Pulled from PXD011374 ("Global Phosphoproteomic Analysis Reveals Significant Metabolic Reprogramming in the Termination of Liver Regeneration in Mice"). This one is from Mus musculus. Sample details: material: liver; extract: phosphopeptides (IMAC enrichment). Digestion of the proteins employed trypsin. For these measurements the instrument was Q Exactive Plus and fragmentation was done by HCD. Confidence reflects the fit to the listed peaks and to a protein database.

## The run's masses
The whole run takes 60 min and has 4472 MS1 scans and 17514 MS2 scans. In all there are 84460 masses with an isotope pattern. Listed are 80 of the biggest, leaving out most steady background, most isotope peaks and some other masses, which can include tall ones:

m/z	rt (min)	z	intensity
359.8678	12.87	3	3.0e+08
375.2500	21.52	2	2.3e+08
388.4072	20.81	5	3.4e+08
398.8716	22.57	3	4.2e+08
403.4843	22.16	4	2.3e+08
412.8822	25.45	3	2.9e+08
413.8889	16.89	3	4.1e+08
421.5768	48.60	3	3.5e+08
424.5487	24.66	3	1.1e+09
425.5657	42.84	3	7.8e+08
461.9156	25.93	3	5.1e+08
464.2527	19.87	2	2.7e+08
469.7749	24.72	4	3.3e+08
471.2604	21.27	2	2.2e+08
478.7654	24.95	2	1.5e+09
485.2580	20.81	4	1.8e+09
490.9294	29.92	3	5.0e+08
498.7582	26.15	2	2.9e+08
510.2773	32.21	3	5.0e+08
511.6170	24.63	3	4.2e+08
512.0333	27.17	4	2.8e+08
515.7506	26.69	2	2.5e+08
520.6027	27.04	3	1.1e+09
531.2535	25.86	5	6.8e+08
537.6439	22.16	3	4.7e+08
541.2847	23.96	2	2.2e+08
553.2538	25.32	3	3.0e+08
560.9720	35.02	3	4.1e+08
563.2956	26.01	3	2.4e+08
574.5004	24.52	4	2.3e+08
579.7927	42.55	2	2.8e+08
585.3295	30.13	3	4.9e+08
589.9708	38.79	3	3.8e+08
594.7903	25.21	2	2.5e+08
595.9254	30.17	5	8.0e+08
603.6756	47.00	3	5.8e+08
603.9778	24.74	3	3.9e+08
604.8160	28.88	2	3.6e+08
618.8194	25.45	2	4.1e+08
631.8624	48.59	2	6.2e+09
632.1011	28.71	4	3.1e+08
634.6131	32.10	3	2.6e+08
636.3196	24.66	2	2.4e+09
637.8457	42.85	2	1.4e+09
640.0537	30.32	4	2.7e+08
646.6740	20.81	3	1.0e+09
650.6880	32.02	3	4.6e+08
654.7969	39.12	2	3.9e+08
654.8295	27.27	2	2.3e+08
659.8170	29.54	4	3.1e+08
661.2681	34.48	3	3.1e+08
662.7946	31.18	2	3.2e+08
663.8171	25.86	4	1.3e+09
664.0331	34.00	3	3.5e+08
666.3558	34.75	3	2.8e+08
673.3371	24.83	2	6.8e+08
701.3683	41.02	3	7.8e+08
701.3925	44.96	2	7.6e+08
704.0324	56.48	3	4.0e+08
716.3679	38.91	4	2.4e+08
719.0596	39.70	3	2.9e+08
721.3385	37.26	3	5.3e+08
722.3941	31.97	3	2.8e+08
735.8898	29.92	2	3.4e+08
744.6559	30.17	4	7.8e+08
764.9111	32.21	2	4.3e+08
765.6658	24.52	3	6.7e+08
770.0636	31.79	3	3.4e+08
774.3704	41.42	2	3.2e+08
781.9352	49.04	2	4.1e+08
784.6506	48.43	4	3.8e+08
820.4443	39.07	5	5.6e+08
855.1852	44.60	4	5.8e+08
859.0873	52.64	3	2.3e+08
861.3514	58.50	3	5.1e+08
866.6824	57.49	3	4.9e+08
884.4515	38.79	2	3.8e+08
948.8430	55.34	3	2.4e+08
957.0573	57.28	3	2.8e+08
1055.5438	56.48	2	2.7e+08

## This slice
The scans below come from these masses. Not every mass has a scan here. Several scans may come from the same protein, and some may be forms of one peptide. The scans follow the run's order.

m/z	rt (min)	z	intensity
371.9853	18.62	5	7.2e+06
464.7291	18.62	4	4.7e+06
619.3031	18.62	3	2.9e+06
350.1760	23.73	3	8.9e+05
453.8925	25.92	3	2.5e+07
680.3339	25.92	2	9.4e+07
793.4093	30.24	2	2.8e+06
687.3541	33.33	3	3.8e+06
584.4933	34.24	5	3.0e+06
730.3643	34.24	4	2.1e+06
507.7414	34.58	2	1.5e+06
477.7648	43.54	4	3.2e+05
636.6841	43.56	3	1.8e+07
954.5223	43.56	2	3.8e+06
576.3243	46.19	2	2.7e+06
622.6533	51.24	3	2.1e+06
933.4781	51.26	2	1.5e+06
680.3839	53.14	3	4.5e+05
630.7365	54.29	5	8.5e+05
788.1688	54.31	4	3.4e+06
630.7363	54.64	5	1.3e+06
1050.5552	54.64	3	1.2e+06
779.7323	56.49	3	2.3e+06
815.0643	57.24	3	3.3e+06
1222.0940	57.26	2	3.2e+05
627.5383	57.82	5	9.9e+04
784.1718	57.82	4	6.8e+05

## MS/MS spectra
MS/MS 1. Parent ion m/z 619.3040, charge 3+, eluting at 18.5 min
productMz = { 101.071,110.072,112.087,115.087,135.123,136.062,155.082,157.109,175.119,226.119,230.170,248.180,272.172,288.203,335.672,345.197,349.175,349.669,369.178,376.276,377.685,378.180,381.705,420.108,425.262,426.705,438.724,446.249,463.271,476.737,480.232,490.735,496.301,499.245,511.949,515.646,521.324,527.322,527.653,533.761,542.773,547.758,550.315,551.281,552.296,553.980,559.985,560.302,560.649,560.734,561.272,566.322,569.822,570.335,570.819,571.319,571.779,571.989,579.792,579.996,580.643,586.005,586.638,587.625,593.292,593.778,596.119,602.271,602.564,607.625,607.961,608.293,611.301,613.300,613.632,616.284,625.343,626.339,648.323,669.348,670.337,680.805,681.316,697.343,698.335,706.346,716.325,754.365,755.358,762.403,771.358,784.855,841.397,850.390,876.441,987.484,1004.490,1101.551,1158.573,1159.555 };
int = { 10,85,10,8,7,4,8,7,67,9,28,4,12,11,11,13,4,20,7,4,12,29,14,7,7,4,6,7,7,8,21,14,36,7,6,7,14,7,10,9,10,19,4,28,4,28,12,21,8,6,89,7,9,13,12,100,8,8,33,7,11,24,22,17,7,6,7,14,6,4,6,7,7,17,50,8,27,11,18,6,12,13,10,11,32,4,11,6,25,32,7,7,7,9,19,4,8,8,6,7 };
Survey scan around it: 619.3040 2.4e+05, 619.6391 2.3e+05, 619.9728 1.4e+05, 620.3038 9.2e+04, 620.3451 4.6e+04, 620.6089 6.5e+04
Ions assigned: {"561.27": "b3", "110.07": "imm H", "175.12": "y1", "613.63": "prec-NH3³⁺", "496.30": "y4", "579.79": "y10²⁺", "762.40": "y6", "698.34": "b4", "378.18": "b5²⁺", "551.28": "y9²⁺", "230.17": "cleaved tag", "625.34": "y5", "755.36": "b5", "349.67": "b4²⁺", "876.44": "y7", "547.76": "b8²⁺", "648.32": "y11²⁺", "613.30": "prec-H2O³⁺", "490.74": "b7²⁺", "381.71": "y6²⁺", "345.20": "b1", "680.81": "b10²⁺", "670.34": "a4", "716.33": "b11²⁺", "288.20": "y2", "542.77": "y9-NH3²⁺", "112.09": "imm R-NH3", "101.07": "imm Q", "226.12": "internal PQ", "1004.49": "y8", "616.28": "b9²⁺", "155.08": "internal GP", "1101.55": "y9", "784.86": "b12²⁺", "425.26": "y3", "369.18": "b5-H2O²⁺", "446.25": "b2", "841.40": "b13²⁺", "157.11": "y1-H2O", "438.72": "y7²⁺", "1158.57": "y10", "987.48": "y8-NH3", "426.71": "b6²⁺"}
Interpretation: [TMT6plex]-DTN[Deamidated]HGPQNHEAHLR - near certain, 99%
Protein: Cytosolic 10-formyltetrahydrofolate dehydrogenase (Aldh1l1, Q8R0Y6)

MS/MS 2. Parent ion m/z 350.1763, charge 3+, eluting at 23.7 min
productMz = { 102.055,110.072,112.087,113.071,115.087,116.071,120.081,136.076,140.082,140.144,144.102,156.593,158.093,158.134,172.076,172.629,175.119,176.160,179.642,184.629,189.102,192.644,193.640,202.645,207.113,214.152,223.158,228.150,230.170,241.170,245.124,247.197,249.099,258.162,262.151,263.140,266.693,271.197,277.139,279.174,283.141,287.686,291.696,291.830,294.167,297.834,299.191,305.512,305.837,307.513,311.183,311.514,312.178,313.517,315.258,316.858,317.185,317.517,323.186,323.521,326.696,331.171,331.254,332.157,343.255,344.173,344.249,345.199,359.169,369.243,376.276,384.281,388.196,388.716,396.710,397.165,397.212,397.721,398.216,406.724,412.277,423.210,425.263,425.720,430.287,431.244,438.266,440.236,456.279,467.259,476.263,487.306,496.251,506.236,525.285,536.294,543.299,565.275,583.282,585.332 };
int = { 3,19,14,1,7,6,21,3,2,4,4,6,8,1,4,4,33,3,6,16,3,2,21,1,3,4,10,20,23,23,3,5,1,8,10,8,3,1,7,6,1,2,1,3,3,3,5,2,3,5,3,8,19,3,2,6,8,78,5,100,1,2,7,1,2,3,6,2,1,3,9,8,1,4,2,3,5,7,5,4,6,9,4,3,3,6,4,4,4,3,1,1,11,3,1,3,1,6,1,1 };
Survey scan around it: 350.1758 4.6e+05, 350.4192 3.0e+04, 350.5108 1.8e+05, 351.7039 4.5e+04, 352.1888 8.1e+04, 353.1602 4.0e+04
Ions assigned: none
Interpretation: no confident match

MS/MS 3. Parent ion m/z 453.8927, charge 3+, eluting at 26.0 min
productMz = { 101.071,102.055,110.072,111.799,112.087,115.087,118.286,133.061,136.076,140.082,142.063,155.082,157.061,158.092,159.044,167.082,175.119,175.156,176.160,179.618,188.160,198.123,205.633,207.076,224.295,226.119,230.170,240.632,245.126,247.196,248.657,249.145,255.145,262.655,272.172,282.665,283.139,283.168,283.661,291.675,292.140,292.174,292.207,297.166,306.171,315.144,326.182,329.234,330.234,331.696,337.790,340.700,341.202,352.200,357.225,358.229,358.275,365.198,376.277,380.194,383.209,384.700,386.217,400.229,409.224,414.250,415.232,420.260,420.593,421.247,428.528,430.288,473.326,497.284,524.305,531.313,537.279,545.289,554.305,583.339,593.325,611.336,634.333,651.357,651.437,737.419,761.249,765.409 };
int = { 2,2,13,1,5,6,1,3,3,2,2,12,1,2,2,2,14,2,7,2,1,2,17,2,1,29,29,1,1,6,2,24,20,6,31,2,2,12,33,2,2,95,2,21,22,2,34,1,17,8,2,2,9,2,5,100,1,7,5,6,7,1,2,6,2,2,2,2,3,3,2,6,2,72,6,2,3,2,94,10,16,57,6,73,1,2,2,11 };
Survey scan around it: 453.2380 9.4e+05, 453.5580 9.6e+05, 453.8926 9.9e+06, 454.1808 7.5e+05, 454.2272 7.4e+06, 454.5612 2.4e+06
Ions assigned: {"358.23": "b1", "554.31": "y5", "651.36": "y6", "497.28": "y4", "611.34": "b4-H3PO4", "326.18": "y6²⁺", "272.17": "y2", "230.17": "cleaved tag", "226.12": "internal PQ", "249.15": "y4²⁺", "255.15": "y2-NH3", "330.23": "a1", "175.12": "y1", "155.08": "internal PG", "765.41": "b6-H3PO4", "634.33": "y6-NH3", "400.23": "y3", "524.31": "b3-H3PO4", "380.19": "internal PGPQ", "112.09": "imm R-NH3", "537.28": "y5-NH3", "101.07": "imm Q", "198.12": "internal PQ-CO", "158.09": "y1-NH3", "283.14": "internal GPQ", "240.63": "y4-NH3²⁺"}
Interpretation: [TMT6plex]-QPS[Phospho]SPGPQPR - likely, 80%; [TMT6plex]-QPSS[Phospho]PGPQPR - long shot, 15%
Protein: Alpha-1-syntrophin (Snta1, Q61234)

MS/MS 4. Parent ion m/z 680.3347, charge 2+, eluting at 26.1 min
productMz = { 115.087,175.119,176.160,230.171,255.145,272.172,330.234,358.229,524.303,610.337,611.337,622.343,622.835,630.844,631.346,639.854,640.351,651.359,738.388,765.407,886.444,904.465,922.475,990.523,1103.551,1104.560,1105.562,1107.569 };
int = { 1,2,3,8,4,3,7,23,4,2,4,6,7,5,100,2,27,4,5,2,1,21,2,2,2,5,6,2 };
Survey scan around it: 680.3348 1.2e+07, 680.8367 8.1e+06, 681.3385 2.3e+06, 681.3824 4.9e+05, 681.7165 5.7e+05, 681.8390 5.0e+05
Ions assigned: {"631.35": "prec-H3PO4²⁺", "358.23": "b1", "904.47": "y9-H3PO4", "230.17": "cleaved tag", "330.23": "a1", "738.39": "y7", "255.15": "y2-NH3", "651.36": "y6", "611.34": "b4-H3PO4", "524.30": "b3-H3PO4", "272.17": "y2", "765.41": "b6-H3PO4", "990.52": "b8-H3PO4", "175.12": "y1"}
Interpretation: [TMT6plex]-QPS[Phospho]SPGPQPR - very likely, 90%; [TMT6plex]-QPSS[Phospho]PGPQPR - long shot, 5%
Protein: Alpha-1-syntrophin (Snta1, Q61234)

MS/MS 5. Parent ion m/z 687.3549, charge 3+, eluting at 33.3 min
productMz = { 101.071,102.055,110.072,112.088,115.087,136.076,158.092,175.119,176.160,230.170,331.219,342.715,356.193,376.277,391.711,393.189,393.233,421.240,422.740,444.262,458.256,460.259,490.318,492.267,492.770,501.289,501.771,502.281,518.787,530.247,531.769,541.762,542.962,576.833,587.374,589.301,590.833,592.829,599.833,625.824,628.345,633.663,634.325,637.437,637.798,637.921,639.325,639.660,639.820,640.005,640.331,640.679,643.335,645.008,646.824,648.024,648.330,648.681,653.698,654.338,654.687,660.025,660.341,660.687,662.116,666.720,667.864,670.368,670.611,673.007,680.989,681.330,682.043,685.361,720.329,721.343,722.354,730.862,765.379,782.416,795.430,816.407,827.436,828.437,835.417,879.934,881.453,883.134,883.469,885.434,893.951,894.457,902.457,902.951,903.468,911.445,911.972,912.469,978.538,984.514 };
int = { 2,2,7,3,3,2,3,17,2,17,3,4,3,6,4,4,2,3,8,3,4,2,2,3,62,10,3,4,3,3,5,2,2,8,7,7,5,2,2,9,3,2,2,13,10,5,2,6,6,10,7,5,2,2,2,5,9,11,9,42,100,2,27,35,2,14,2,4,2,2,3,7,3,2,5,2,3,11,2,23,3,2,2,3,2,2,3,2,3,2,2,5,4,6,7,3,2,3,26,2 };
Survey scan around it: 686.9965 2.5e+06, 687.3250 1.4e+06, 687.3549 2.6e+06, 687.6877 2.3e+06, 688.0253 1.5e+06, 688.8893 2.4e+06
Ions assigned: {"654.69": "prec-H3PO4³⁺", "492.77": "b7-H3PO4²⁺", "978.54": "y10", "782.42": "y8", "230.17": "cleaved tag", "175.12": "y1", "422.74": "b5²⁺", "589.30": "b3", "639.82": "b9²⁺", "590.83": "b9-H3PO4²⁺", "670.37": "b4-H2O", "391.71": "y8²⁺", "458.26": "b6²⁺", "331.22": "b1", "112.09": "imm R-NH3", "356.19": "y3-NH3", "158.09": "y1-NH3", "795.43": "b14-H3PO4²⁺", "628.35": "y6", "667.86": "b11-H3PO4²⁺", "765.38": "b12²⁺", "102.06": "imm E", "827.44": "b5-NH3", "685.36": "y7", "541.76": "b7²⁺", "984.51": "b7-H3PO4", "460.26": "b2", "835.42": "b14-H2O²⁺"}
Interpretation: [TMT6plex]-TEEVRAS[Phospho]PVPGPGTPTR - near certain, 99%
Protein: TBC1 domain family member 10B (Tbc1d10b, Q8BHL3)

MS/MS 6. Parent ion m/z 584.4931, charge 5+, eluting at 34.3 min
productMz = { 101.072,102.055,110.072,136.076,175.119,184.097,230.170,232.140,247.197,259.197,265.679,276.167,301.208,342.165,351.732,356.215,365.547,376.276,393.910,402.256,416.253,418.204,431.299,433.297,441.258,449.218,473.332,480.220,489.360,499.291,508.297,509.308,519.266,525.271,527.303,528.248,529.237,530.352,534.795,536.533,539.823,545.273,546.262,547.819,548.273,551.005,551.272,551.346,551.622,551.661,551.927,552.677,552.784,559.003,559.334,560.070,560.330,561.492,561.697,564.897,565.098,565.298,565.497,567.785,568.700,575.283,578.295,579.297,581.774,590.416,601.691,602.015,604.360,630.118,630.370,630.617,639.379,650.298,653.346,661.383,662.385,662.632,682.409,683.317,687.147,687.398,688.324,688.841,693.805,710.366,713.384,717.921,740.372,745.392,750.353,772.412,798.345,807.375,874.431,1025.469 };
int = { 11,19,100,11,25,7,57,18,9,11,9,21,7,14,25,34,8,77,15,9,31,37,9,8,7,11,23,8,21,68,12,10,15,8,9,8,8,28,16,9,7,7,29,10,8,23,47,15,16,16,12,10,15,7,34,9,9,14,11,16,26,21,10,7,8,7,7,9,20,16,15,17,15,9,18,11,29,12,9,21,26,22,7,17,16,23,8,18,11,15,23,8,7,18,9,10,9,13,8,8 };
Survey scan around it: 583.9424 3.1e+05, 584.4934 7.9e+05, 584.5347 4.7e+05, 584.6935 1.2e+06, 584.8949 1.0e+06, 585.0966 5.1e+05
Ions assigned: {"110.07": "imm H", "499.29": "b5-H3PO4²⁺", "230.17": "cleaved tag", "418.20": "y4", "416.25": "b3²⁺", "546.26": "y5", "565.10": "prec-H3PO4⁵⁺ 13C", "175.12": "y1", "351.73": "b2²⁺", "565.30": "prec-H3PO4⁵⁺ 13C2", "661.38": "b8-H3PO4²⁺", "581.77": "y10²⁺", "102.06": "imm E", "232.14": "y2", "683.32": "y6", "564.90": "prec-H3PO4⁵⁺", "710.37": "b8²⁺", "604.36": "b7-H3PO4²⁺", "342.17": "y6²⁺", "807.38": "y14²⁺", "650.30": "y11²⁺", "101.07": "imm Q", "693.81": "y12²⁺", "547.82": "b6-H3PO4²⁺", "565.50": "prec-H3PO4⁵⁺ 13C3", "653.35": "b7²⁺", "798.35": "y7", "750.35": "y13²⁺", "1025.47": "y9", "529.24": "y5-NH3", "528.25": "y5-H2O", "548.27": "b5²⁺", "480.22": "internal HNLD", "717.92": "b9-H3PO4²⁺"}
Interpretation: [TMT6plex]-K[TMT6plex]DEPS[Phospho]PLNLSHHNLDHQGEGR - near certain, 99%
Protein: Ataxin-1-like (Atxn1l, P0C7T6)

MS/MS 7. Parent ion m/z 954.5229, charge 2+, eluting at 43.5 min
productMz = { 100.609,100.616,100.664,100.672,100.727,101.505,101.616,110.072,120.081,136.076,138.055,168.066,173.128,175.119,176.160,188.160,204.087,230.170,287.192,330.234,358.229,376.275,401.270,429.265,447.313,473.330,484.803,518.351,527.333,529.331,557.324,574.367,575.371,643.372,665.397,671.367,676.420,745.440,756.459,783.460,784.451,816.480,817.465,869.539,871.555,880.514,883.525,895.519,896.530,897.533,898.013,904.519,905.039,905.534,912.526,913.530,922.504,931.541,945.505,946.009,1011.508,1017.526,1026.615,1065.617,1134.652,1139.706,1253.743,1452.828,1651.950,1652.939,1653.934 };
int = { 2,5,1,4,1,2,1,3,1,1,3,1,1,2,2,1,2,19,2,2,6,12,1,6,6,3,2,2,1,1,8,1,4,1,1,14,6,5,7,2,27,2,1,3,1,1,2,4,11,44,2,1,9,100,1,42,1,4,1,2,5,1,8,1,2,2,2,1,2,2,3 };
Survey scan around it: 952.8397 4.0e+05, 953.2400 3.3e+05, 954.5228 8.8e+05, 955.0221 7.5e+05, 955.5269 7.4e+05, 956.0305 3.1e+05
Ions assigned: {"905.53": "prec-H3PO4²⁺", "897.53": "b7", "913.53": "y8-H3PO4", "784.45": "b6", "230.17": "cleaved tag", "671.37": "b5", "376.28": "y1", "1026.62": "y9-H3PO4", "557.32": "b4", "756.46": "a6", "676.42": "y5", "358.23": "b2", "429.27": "b3", "447.31": "y2", "1011.51": "y8", "745.44": "y6-H3PO4", "575.37": "y4", "869.54": "a7", "330.23": "a2", "1253.74": "y11-H3PO4", "816.48": "y7-H3PO4", "518.35": "y3", "287.19": "b1", "1134.65": "b10-H3PO4", "1139.71": "y10-H3PO4", "946.01": "prec-NH3²⁺", "643.37": "a5", "880.51": "b7-NH3", "529.33": "a4", "1452.83": "y13-H3PO4", "401.27": "a3", "1065.62": "b9"}
Interpretation: [TMT6plex]-GAAQNIIPAS[Phospho]TGAAK[TMT6plex] - near certain, 99%
Protein: Glyceraldehyde-3-phosphate dehydrogenase (Gapdh, P16858)

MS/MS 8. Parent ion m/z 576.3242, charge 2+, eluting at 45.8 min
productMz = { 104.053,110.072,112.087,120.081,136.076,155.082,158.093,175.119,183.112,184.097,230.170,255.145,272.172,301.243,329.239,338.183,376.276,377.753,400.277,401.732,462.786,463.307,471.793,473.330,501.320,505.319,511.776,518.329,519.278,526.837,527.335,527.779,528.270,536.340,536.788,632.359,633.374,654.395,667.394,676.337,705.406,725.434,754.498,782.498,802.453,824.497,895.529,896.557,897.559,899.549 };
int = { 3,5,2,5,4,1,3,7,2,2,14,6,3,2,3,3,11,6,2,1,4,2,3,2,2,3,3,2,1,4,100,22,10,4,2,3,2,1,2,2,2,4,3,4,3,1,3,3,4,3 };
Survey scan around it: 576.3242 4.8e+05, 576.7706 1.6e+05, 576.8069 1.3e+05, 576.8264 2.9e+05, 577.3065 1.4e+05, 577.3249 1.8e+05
Ions assigned: {"527.34": "prec-H3PO4²⁺", "230.17": "cleaved tag", "175.12": "y1", "255.15": "y2-NH3", "782.50": "b6-H3PO4", "725.43": "y7-H3PO4", "329.24": "b1", "272.17": "y2", "158.09": "y1-NH3", "501.32": "b3", "473.33": "a3", "112.09": "imm R-NH3", "400.28": "b2", "301.24": "a1", "654.40": "y6-H3PO4"}
Interpretation: [TMT6plex]-VATVS[Phospho]LPR - very likely, 95%
Protein: Trypsin (P00761, Sus scrofa), a common contaminant

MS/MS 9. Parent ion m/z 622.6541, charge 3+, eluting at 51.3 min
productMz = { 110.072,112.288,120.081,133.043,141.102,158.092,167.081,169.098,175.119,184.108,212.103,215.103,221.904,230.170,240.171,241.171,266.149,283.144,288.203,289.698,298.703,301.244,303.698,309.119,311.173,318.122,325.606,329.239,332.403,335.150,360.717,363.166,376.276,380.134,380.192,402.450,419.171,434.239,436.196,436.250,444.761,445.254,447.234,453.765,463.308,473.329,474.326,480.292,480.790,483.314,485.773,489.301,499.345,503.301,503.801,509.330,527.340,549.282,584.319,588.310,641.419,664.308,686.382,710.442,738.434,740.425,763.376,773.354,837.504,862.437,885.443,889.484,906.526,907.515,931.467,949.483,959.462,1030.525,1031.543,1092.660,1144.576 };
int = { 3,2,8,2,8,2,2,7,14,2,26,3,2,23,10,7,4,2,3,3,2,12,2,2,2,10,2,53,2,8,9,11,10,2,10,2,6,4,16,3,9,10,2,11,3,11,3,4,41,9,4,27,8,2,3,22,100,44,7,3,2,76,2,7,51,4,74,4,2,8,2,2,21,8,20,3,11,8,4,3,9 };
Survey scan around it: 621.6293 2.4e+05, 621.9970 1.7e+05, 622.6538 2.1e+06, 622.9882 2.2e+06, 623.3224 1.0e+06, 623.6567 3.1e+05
Ions assigned: {"527.34": "b3", "664.31": "y5", "763.38": "y6", "329.24": "b1", "738.43": "b5", "549.28": "y4", "212.10": "internal PN", "230.17": "cleaved tag", "509.33": "b3-H2O", "906.53": "b7-H3PO4", "931.47": "y8-H3PO4", "436.20": "y3", "175.12": "y1", "301.24": "a1", "318.12": "y2-NH3", "1144.58": "y10-H3PO4", "1030.53": "y9-H3PO4", "862.44": "y7", "335.15": "y2", "499.35": "a3", "710.44": "a5", "419.17": "y3-NH3", "215.10": "internal VD", "158.09": "y1-NH3", "837.50": "b6", "311.17": "internal PNV", "133.04": "imm C(cam)", "184.11": "internal PN-CO"}
Interpretation: [TMT6plex]-VPTPNVS[Phospho]VVDLTC[Carbamidomethyl]R - near certain, 99%
Protein: Glyceraldehyde-3-phosphate dehydrogenase (Gapdh, P16858) (or a close relative)

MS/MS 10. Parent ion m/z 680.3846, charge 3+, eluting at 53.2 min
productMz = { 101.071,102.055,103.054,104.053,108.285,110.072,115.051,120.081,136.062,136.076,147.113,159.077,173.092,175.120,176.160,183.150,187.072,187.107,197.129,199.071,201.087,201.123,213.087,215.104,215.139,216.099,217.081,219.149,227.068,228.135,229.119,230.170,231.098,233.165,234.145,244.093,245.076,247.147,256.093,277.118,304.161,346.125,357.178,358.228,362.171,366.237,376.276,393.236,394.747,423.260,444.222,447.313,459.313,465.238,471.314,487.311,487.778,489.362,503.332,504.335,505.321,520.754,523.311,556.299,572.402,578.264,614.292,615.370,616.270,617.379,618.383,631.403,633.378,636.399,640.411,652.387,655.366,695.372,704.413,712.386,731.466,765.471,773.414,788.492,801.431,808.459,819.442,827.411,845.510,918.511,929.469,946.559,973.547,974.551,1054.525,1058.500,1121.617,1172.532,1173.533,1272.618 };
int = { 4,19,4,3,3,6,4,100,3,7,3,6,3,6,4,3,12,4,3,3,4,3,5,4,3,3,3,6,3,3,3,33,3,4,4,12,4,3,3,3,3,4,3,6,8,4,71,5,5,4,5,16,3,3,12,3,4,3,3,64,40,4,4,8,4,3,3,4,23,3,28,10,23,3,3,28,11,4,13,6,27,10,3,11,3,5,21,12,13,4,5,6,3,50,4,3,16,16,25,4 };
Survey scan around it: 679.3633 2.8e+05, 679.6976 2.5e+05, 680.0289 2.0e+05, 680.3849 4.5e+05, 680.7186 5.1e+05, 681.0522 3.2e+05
Ions assigned: {"120.08": "imm F", "376.28": "y1", "504.34": "y3", "974.55": "b7", "230.17": "cleaved tag", "618.38": "b3", "731.47": "b4", "633.38": "y4", "819.44": "y6", "102.06": "imm E", "1121.62": "b8", "447.31": "y2", "845.51": "b6", "704.41": "y5", "244.09": "internal GGE", "471.31": "b2", "187.07": "internal GE", "788.49": "b5", "362.17": "internal FVD", "358.23": "b1", "159.08": "internal GE-CO", "219.15": "internal FV-CO", "946.56": "a7", "615.37": "y4-H2O", "215.10": "internal VD", "201.09": "internal AE", "918.51": "y7", "101.07": "imm Q", "187.11": "internal VD-CO", "115.05": "internal GG", "247.15": "internal FV", "801.43": "y6-H2O", "173.09": "internal AE-CO", "487.31": "y3-NH3", "228.14": "internal IGG", "277.12": "internal EF", "357.18": "internal IGGE"}
Interpretation: [TMT6plex]-QLFIGGEFVDAEGAK[TMT6plex] - near certain, 99%
Protein: Cytosolic 10-formyltetrahydrofolate dehydrogenase (Aldh1l1, Q8R0Y6)

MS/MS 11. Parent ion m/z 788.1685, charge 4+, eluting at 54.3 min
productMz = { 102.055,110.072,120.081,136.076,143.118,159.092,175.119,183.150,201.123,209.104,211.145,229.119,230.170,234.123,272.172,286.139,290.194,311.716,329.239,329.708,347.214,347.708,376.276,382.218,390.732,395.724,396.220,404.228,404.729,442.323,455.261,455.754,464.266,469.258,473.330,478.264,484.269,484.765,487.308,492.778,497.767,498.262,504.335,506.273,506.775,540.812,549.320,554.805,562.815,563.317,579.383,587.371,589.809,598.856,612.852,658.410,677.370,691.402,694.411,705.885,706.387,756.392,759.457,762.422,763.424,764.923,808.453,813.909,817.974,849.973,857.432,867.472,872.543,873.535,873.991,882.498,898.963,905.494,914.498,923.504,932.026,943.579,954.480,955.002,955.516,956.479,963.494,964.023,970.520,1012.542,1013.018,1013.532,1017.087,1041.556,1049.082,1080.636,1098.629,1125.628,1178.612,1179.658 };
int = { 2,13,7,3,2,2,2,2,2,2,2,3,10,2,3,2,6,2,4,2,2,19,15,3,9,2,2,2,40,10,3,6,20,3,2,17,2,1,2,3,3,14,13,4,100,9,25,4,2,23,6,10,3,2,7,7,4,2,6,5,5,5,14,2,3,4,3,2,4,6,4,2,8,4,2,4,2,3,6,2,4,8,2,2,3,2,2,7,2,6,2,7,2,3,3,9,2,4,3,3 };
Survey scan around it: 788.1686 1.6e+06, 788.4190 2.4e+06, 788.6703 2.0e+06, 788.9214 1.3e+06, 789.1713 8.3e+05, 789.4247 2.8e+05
Ions assigned: {"506.78": "b7²⁺", "404.73": "b5²⁺", "563.32": "b8²⁺", "347.71": "b4²⁺", "478.26": "b6²⁺", "376.28": "y1", "498.26": "b7-NH3²⁺", "759.46": "y5-H3PO4", "110.07": "imm H", "504.34": "y2", "587.37": "y3-H3PO4", "442.32": "b2", "230.17": "cleaved tag", "1080.64": "y8-H3PO4", "943.58": "y7-H3PO4", "872.54": "y6-H3PO4", "658.41": "y4-H3PO4", "612.85": "b9²⁺", "964.02": "y16-H3PO4²⁺", "120.08": "imm F", "290.19": "b3²⁺", "694.41": "b4", "579.38": "b3", "1012.54": "b7", "914.50": "y15-H3PO4²⁺", "849.97": "y14-H3PO4²⁺", "706.39": "b11²⁺ 13C", "756.39": "y4", "705.89": "b11²⁺", "857.43": "y5", "677.37": "b10²⁺", "329.24": "b1", "1125.63": "b8", "764.92": "y12-H3PO4²⁺", "554.81": "b8-NH3²⁺", "808.45": "b5", "1041.56": "y7", "955.52": "b6", "497.77": "b7-H2O²⁺", "469.26": "b6-H2O²⁺", "589.81": "y8²⁺", "1049.08": "y18-H3PO4²⁺", "1178.61": "y8", "229.12": "internal VE", "898.96": "y14²⁺", "970.52": "y6", "286.14": "internal VEG", "954.48": "y15-H2O²⁺", "209.10": "internal HA", "201.12": "internal TV", "1013.02": "y16²⁺", "487.31": "y2-NH3", "395.72": "b5-H2O²⁺", "396.22": "b5-NH3²⁺", "762.42": "b12²⁺", "691.40": "y11-H3PO4²⁺", "102.06": "imm E", "813.91": "y12²⁺", "329.71": "y4-H3PO4²⁺"}
Interpretation: [TMT6plex]-VIHDNFGIVEGLM[Oxidation]TTVHAITAT[Phospho]QK[TMT6plex] - near certain, 99%
Protein: Glyceraldehyde-3-phosphate dehydrogenase (Gapdh, P16858)

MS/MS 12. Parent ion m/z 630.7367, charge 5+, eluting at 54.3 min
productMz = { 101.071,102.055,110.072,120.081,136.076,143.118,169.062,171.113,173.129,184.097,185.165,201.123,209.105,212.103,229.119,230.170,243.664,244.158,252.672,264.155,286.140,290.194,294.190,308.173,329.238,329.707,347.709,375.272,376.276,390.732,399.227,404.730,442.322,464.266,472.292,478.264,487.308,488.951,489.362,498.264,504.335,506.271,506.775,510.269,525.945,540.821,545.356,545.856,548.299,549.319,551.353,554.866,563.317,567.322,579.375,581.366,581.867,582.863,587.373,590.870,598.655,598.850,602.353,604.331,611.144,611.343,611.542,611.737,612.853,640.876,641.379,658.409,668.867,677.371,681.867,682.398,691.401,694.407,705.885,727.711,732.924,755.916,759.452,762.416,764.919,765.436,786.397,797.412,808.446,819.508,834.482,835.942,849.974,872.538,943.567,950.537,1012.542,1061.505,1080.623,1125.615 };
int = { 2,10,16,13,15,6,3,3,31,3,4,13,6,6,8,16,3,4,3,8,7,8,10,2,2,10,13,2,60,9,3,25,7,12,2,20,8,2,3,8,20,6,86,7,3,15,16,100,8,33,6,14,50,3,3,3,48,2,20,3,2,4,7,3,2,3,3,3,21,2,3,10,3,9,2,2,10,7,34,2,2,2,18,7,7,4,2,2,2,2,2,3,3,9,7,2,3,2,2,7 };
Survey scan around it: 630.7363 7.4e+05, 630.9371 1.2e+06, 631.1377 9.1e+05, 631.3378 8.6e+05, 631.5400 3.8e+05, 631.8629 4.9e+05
Same neutral mass as scan 11, at another charge and at about the same time. The peaks in common include that scan's b8, b8²⁺, b9²⁺, b10²⁺, b11²⁺, b12²⁺, y1 and y2.
Ions assigned: {"506.78": "b7²⁺", "376.28": "y1", "563.32": "b8²⁺", "705.89": "b11²⁺", "173.13": "internal TV-CO", "404.73": "b5²⁺", "612.85": "b9²⁺", "587.37": "y3-H3PO4", "504.34": "y2", "478.26": "b6²⁺", "759.45": "y5-H3PO4", "110.07": "imm H", "230.17": "cleaved tag", "540.82": "y8-H3PO4²⁺", "347.71": "b4²⁺", "201.12": "internal TV", "120.08": "imm F", "658.41": "y4-H3PO4", "329.71": "y4-H3PO4²⁺", "294.19": "y3-H3PO4²⁺", "102.06": "imm E", "691.40": "y11-H3PO4²⁺", "677.37": "b10²⁺", "872.54": "y6-H3PO4", "487.31": "y2-NH3", "229.12": "internal VE", "498.26": "b7-NH3²⁺", "290.19": "b3²⁺", "943.57": "y7-H3PO4", "286.14": "internal VEG", "1125.62": "b8", "442.32": "b2", "764.92": "y12-H3PO4²⁺", "694.41": "b4", "762.42": "b12²⁺", "209.11": "internal HA", "143.12": "internal GI-CO", "244.16": "y2-NH3²⁺", "604.33": "b9-NH3²⁺", "611.34": "prec-H3PO4⁵⁺ 13C", "641.38": "y10-H3PO4²⁺ 13C", "611.54": "prec-H3PO4⁵⁺ 13C2", "1012.54": "b7", "171.11": "internal GI", "668.87": "b10-NH3²⁺", "252.67": "y2²⁺", "611.74": "prec-H3PO4⁵⁺ 13C3", "849.97": "y14-H3PO4²⁺", "399.23": "internal GIVE", "579.38": "b3", "835.94": "b13²⁺", "640.88": "y10-H3PO4²⁺", "329.24": "b1", "101.07": "imm Q", "472.29": "y7-H3PO4²⁺", "808.45": "b5", "611.14": "prec-H3PO4⁵⁺", "308.17": "internal VHA"}
Interpretation: [TMT6plex]-VIHDNFGIVEGLM[Oxidation]TTVHAITAT[Phospho]QK[TMT6plex] - near certain, 99%
Protein: Glyceraldehyde-3-phosphate dehydrogenase (Gapdh, P16858)

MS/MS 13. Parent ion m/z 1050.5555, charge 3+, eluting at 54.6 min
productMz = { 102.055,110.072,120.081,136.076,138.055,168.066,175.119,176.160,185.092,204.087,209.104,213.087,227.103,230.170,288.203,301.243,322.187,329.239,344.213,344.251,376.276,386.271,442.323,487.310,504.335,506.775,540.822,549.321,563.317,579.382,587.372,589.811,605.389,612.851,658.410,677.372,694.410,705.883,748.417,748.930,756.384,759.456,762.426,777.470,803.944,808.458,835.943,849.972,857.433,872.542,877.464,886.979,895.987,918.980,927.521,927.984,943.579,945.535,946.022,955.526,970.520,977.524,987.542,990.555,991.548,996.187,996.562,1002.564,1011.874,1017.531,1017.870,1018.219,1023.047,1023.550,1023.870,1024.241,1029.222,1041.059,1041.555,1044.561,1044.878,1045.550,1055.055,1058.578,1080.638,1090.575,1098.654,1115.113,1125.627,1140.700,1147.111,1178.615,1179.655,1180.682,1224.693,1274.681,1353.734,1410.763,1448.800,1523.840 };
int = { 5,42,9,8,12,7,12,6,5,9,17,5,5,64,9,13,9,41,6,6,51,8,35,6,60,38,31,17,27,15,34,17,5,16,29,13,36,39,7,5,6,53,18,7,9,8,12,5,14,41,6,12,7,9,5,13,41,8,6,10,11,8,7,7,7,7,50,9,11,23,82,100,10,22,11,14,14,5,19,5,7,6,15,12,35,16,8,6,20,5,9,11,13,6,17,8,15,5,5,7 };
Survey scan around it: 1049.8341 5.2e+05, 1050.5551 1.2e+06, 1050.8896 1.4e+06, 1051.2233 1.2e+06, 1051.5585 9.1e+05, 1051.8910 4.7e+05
Same neutral mass as scan 11, in a different charge state and at about the same time. Recurring here: that scan's y1, y2, y4, y5, y6, y7, y8 and y8²⁺.
Ions assigned: {"230.17": "cleaved tag", "504.34": "y2", "759.46": "y5-H3PO4", "376.28": "y1", "110.07": "imm H", "329.24": "b1", "943.58": "y7-H3PO4", "872.54": "y6-H3PO4", "705.88": "b11²⁺", "506.78": "b7²⁺", "694.41": "b4", "1080.64": "y8-H3PO4", "442.32": "b2", "587.37": "y3-H3PO4", "540.82": "y8-H3PO4²⁺", "658.41": "y4-H3PO4", "563.32": "b8²⁺", "1023.55": "y7-H2O", "1125.63": "b8", "1041.56": "y7", "762.43": "b12²⁺", "589.81": "y8²⁺", "209.10": "internal HA", "1224.69": "b9", "612.85": "b9²⁺", "1090.58": "b18²⁺", "1353.73": "b10", "1055.06": "b17²⁺", "579.38": "b3", "857.43": "y5", "1029.22": "prec-CH4SO³⁺", "301.24": "a1", "927.98": "b15-H2O²⁺", "677.37": "b10²⁺", "835.94": "b13²⁺", "970.52": "y6", "1178.62": "y8", "955.53": "b6", "120.08": "imm F", "1147.11": "b19²⁺", "322.19": "internal HAI", "977.52": "b16-H2O²⁺", "1274.68": "b22-H3PO4²⁺", "808.46": "b5", "1044.88": "prec-NH3³⁺", "1523.84": "b12", "877.46": "b14-H2O²⁺", "487.31": "y2-NH3", "756.38": "y4", "102.06": "imm E", "927.52": "a6", "1410.76": "b11", "849.97": "y14-H3PO4²⁺"}
Interpretation: [TMT6plex]-VIHDNFGIVEGLM[Oxidation]TTVHAITAT[Phospho]QK[TMT6plex] - near certain, 99%
Protein: Glyceraldehyde-3-phosphate dehydrogenase (Gapdh, P16858)

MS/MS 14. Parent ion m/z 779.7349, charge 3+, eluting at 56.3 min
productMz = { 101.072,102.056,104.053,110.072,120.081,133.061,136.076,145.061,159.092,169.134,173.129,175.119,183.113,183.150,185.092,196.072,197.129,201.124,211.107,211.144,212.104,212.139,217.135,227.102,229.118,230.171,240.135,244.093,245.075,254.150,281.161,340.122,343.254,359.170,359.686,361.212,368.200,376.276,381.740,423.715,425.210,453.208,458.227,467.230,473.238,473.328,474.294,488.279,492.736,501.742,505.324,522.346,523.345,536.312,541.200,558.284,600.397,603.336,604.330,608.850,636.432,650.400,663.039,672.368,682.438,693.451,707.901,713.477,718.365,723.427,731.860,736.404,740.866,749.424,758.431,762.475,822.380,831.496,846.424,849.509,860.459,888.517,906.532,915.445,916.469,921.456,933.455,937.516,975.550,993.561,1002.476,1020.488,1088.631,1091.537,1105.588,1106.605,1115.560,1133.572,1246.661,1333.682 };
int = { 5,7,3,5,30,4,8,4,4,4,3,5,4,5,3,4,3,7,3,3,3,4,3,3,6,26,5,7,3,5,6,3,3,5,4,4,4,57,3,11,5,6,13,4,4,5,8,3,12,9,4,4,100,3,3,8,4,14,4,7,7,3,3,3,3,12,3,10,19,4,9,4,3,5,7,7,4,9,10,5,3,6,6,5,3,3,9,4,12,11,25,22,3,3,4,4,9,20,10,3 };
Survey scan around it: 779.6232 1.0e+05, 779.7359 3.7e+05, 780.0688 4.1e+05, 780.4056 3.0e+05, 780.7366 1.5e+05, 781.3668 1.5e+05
Ions assigned: {"523.35": "y2", "376.28": "y1", "120.08": "imm F", "230.17": "cleaved tag", "1002.48": "b7-H2O", "1020.49": "b7", "1133.57": "b8", "718.37": "b4", "603.34": "b3", "693.45": "y4", "993.56": "y8-H3PO4", "1246.66": "b9", "846.42": "b5", "1115.56": "b8-H2O", "933.46": "b6", "474.29": "b2", "762.48": "y5-H3PO4", "244.09": "internal N[Deamidated]Q", "636.43": "y3", "102.06": "imm E", "201.12": "internal SL", "906.53": "y7-H3PO4", "915.45": "b6-H2O", "101.07": "imm Q", "849.51": "y6-H3PO4", "361.21": "b1", "145.06": "internal SG", "183.11": "internal SL-H2O", "245.08": "internal EN[Deamidated]", "1333.68": "b10", "1091.54": "y8", "173.13": "internal SL-CO", "104.05": "imm M", "381.74": "y5-H3PO4²⁺", "860.46": "y5"}
Interpretation: [TMT6plex]-MLEN[Deamidated]QSSLLSGSS[Phospho]GIFK[TMT6plex] - very likely, 90%
Protein: Monocarboxylate transporter 10 (Slc16a10, Q3U9N9)

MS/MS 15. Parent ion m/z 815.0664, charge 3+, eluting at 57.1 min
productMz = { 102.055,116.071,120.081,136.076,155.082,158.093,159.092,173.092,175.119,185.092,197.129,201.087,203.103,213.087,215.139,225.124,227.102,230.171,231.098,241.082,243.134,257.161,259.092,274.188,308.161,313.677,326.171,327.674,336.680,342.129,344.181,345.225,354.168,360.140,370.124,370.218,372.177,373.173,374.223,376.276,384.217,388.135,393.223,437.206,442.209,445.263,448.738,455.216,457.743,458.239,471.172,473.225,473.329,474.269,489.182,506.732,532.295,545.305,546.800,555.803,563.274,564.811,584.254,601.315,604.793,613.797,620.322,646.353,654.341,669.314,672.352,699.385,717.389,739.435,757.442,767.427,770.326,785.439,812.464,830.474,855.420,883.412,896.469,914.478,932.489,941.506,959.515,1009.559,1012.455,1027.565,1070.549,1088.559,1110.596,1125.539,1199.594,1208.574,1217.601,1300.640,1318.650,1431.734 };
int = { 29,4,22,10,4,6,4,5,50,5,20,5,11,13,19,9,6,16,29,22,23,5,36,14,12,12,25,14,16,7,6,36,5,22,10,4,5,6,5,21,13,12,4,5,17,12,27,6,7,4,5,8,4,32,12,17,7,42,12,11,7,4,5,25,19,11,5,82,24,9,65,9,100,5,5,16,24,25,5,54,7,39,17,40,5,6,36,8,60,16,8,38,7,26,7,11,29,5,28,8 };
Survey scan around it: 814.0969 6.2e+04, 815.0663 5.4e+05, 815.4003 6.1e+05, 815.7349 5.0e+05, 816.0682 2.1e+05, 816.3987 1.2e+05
Ions assigned: {"717.39": "y7", "646.35": "y6", "672.35": "b6-H3PO4", "1012.46": "b8", "830.47": "y8", "175.12": "y1", "545.31": "y5", "914.48": "b8-H3PO4", "883.41": "b7", "1088.56": "y10", "259.09": "internal EE", "959.52": "y9", "345.23": "y3", "474.27": "y4", "102.06": "imm E", "1217.60": "y11", "231.10": "internal TE", "1318.65": "y12", "1125.54": "b9", "785.44": "b7-H3PO4", "326.17": "internal ELT-H2O", "601.32": "b5-H3PO4", "770.33": "b6", "243.13": "internal LE", "241.08": "internal EE-H2O", "360.14": "internal TEE", "197.13": "internal LT-H2O", "215.14": "internal LT", "1027.57": "b9-H3PO4", "230.17": "cleaved tag", "274.19": "y2", "213.09": "internal TE-H2O", "489.18": "internal TEEE", "388.14": "internal EEE", "445.26": "b3", "1208.57": "b10-H2O", "203.10": "internal TE-CO", "370.12": "internal EEE-H2O", "699.39": "y7-H2O", "225.12": "internal LE-H2O", "1070.55": "y10-H2O", "473.23": "internal ELTE", "1431.73": "y13", "1199.59": "y11-H2O", "532.30": "b4", "855.42": "a7", "342.13": "internal TEE-H2O", "373.17": "internal ATAE", "941.51": "y9-H2O", "158.09": "y1-NH3", "344.18": "internal ELT", "257.16": "y2-NH3", "201.09": "internal AE", "173.09": "internal AT", "372.18": "internal EEL", "354.17": "internal EEL-H2O", "374.22": "b2", "812.46": "y8-H2O", "1300.64": "y12-H2O", "155.08": "internal AT-H2O"}
Interpretation: [TMT6plex]-GSASS[Phospho]ALELTEEELATAEAVR - very likely, 90%; [TMT6plex]-GSAS[Phospho]SALELTEEELATAEAVR - long shot, 10%
Protein: Cytosolic 10-formyltetrahydrofolate dehydrogenase (Aldh1l1, Q8R0Y6)

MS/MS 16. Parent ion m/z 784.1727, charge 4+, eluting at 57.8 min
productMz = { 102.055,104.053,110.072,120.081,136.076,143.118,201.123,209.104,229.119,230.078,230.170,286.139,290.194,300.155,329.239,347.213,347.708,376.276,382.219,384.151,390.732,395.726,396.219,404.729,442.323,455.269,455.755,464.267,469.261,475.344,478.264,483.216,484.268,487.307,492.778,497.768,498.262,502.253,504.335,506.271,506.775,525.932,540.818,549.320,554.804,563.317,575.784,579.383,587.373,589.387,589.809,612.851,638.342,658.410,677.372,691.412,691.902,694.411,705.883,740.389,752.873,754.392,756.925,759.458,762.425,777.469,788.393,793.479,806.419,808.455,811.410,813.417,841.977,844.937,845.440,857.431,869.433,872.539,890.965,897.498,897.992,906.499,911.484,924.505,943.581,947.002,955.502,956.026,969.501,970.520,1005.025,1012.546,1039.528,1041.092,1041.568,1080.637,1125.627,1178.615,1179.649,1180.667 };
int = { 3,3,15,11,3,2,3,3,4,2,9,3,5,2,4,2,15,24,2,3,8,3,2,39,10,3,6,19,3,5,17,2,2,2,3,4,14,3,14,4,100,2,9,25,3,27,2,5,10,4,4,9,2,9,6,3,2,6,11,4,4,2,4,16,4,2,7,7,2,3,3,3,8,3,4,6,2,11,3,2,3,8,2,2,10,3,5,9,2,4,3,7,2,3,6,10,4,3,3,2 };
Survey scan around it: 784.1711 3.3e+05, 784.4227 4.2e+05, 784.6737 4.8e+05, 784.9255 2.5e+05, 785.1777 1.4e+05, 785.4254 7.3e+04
Against scan 13, this peptide measures about 15.98 Da lighter. Shared peaks include that scan's b11²⁺, b12²⁺, y1, y2, y5, y6, y8 and y8²⁺.
Ions assigned: {"506.78": "b7²⁺", "404.73": "b5²⁺", "563.32": "b8²⁺", "376.28": "y1", "478.26": "b6²⁺", "759.46": "y5-H3PO4", "347.71": "b4²⁺", "110.07": "imm H", "504.34": "y2", "498.26": "b7-NH3²⁺", "120.08": "imm F", "872.54": "y6-H3PO4", "705.88": "b11²⁺", "1080.64": "y8-H3PO4", "943.58": "y7-H3PO4", "587.37": "y3-H3PO4", "442.32": "b2", "540.82": "y8-H3PO4²⁺", "230.17": "cleaved tag", "612.85": "b9²⁺", "658.41": "y4-H3PO4", "956.03": "y16-H3PO4²⁺", "841.98": "y14-H3PO4²⁺", "906.50": "y15-H3PO4²⁺", "1012.55": "b7", "694.41": "b4", "857.43": "y5", "677.37": "b10²⁺", "579.38": "b3", "290.19": "b3²⁺", "229.12": "internal VE", "1125.63": "b8", "970.52": "y6", "589.81": "y8²⁺", "329.24": "b1", "756.93": "y12-H3PO4²⁺", "497.77": "b7-H2O²⁺", "762.43": "b12²⁺", "740.39": "y11²⁺", "286.14": "internal VEG", "1178.62": "y8", "554.80": "b8-NH3²⁺", "209.10": "internal HA", "1041.09": "y18-H3PO4²⁺", "808.46": "b5", "1005.03": "y16²⁺", "104.05": "imm M", "469.26": "b6-H2O²⁺", "890.97": "y14²⁺", "201.12": "internal TV", "102.06": "imm E", "395.73": "b5-H2O²⁺", "230.08": "internal DN", "396.22": "b5-NH3²⁺", "300.16": "internal EGL", "487.31": "y2-NH3"}
Interpretation: [TMT6plex]-VIHDNFGIVEGLMTTVHAITAT[Phospho]QK[TMT6plex] - very likely, 95%
Protein: Glyceraldehyde-3-phosphate dehydrogenase (Gapdh, P16858)

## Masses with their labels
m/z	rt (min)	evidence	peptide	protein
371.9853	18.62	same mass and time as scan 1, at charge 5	[TMT6plex]-DTN[Deamidated]HGPQNHEAHLR	Aldh1l1
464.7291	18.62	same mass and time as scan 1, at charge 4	[TMT6plex]-DTN[Deamidated]HGPQNHEAHLR	Aldh1l1
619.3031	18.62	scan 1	[TMT6plex]-DTN[Deamidated]HGPQNHEAHLR	Aldh1l1
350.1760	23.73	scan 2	unknown	-
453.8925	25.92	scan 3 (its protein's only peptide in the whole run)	[TMT6plex]-QPS[Phospho]SPGPQPR (site uncertain)	Snta1 (rests on one peptide)
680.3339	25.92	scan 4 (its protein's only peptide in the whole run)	[TMT6plex]-QPS[Phospho]SPGPQPR (site uncertain)	Snta1 (rests on one peptide)
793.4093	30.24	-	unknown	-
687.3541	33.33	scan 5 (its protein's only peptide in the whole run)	[TMT6plex]-TEEVRAS[Phospho]PVPGPGTPTR	Tbc1d10b (rests on one peptide)
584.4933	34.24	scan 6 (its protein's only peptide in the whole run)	[TMT6plex]-K[TMT6plex]DEPS[Phospho]PLNLSHHNLDHQGEGR	Atxn1l (rests on one peptide)
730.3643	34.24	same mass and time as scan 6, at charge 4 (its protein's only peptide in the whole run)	[TMT6plex]-K[TMT6plex]DEPS[Phospho]PLNLSHHNLDHQGEGR	Atxn1l (rests on one peptide)
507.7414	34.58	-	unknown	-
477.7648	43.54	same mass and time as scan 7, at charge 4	[TMT6plex]-GAAQNIIPAS[Phospho]TGAAK[TMT6plex]	Gapdh
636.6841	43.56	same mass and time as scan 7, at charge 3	[TMT6plex]-GAAQNIIPAS[Phospho]TGAAK[TMT6plex]	Gapdh
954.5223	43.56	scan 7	[TMT6plex]-GAAQNIIPAS[Phospho]TGAAK[TMT6plex]	Gapdh
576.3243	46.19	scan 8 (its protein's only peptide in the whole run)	[TMT6plex]-VATVS[Phospho]LPR	Trypsin (P00761) of Sus scrofa, a contaminant (rests on one peptide)
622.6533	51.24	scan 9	[TMT6plex]-VPTPNVS[Phospho]VVDLTC[Carbamidomethyl]R	Gapdh (or a close relative)
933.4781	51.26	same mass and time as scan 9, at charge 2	[TMT6plex]-VPTPNVS[Phospho]VVDLTC[Carbamidomethyl]R	Gapdh (or a close relative)
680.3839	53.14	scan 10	[TMT6plex]-QLFIGGEFVDAEGAK[TMT6plex]	Aldh1l1
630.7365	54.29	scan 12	[TMT6plex]-VIHDNFGIVEGLM[Oxidation]TTVHAITAT[Phospho]QK[TMT6plex]	Gapdh
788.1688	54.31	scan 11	[TMT6plex]-VIHDNFGIVEGLM[Oxidation]TTVHAITAT[Phospho]QK[TMT6plex]	Gapdh
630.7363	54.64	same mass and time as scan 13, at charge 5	[TMT6plex]-VIHDNFGIVEGLM[Oxidation]TTVHAITAT[Phospho]QK[TMT6plex]	Gapdh
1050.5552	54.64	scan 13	[TMT6plex]-VIHDNFGIVEGLM[Oxidation]TTVHAITAT[Phospho]QK[TMT6plex]	Gapdh
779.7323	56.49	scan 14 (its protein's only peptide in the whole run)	[TMT6plex]-MLEN[Deamidated]QSSLLSGSS[Phospho]GIFK[TMT6plex]	Slc16a10 (rests on one peptide)
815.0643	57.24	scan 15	[TMT6plex]-GSASS[Phospho]ALELTEEELATAEAVR (site uncertain)	Aldh1l1
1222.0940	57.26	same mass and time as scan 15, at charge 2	[TMT6plex]-GSASS[Phospho]ALELTEEELATAEAVR (site uncertain)	Aldh1l1
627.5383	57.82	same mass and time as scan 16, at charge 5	[TMT6plex]-VIHDNFGIVEGLMTTVHAITAT[Phospho]QK[TMT6plex]	Gapdh
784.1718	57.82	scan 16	[TMT6plex]-VIHDNFGIVEGLMTTVHAITAT[Phospho]QK[TMT6plex]	Gapdh

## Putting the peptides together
- Scans 1, 10 and 15: 3 peptides of Cytosolic 10-formyltetrahydrofolate dehydrogenase (Aldh1l1, Q8R0Y6). These scans cover residues 308-328, 423-437 and 743-756 of its 902 residues.
- Scans 7, 9, 11, 12, 13 and 16: 3 peptides of Glyceraldehyde-3-phosphate dehydrogenase (Gapdh, P16858). These scans cover residues 161-184, 199-213 and 233-246 of its 333 residues. 1 of the peptides could also come from a close relative.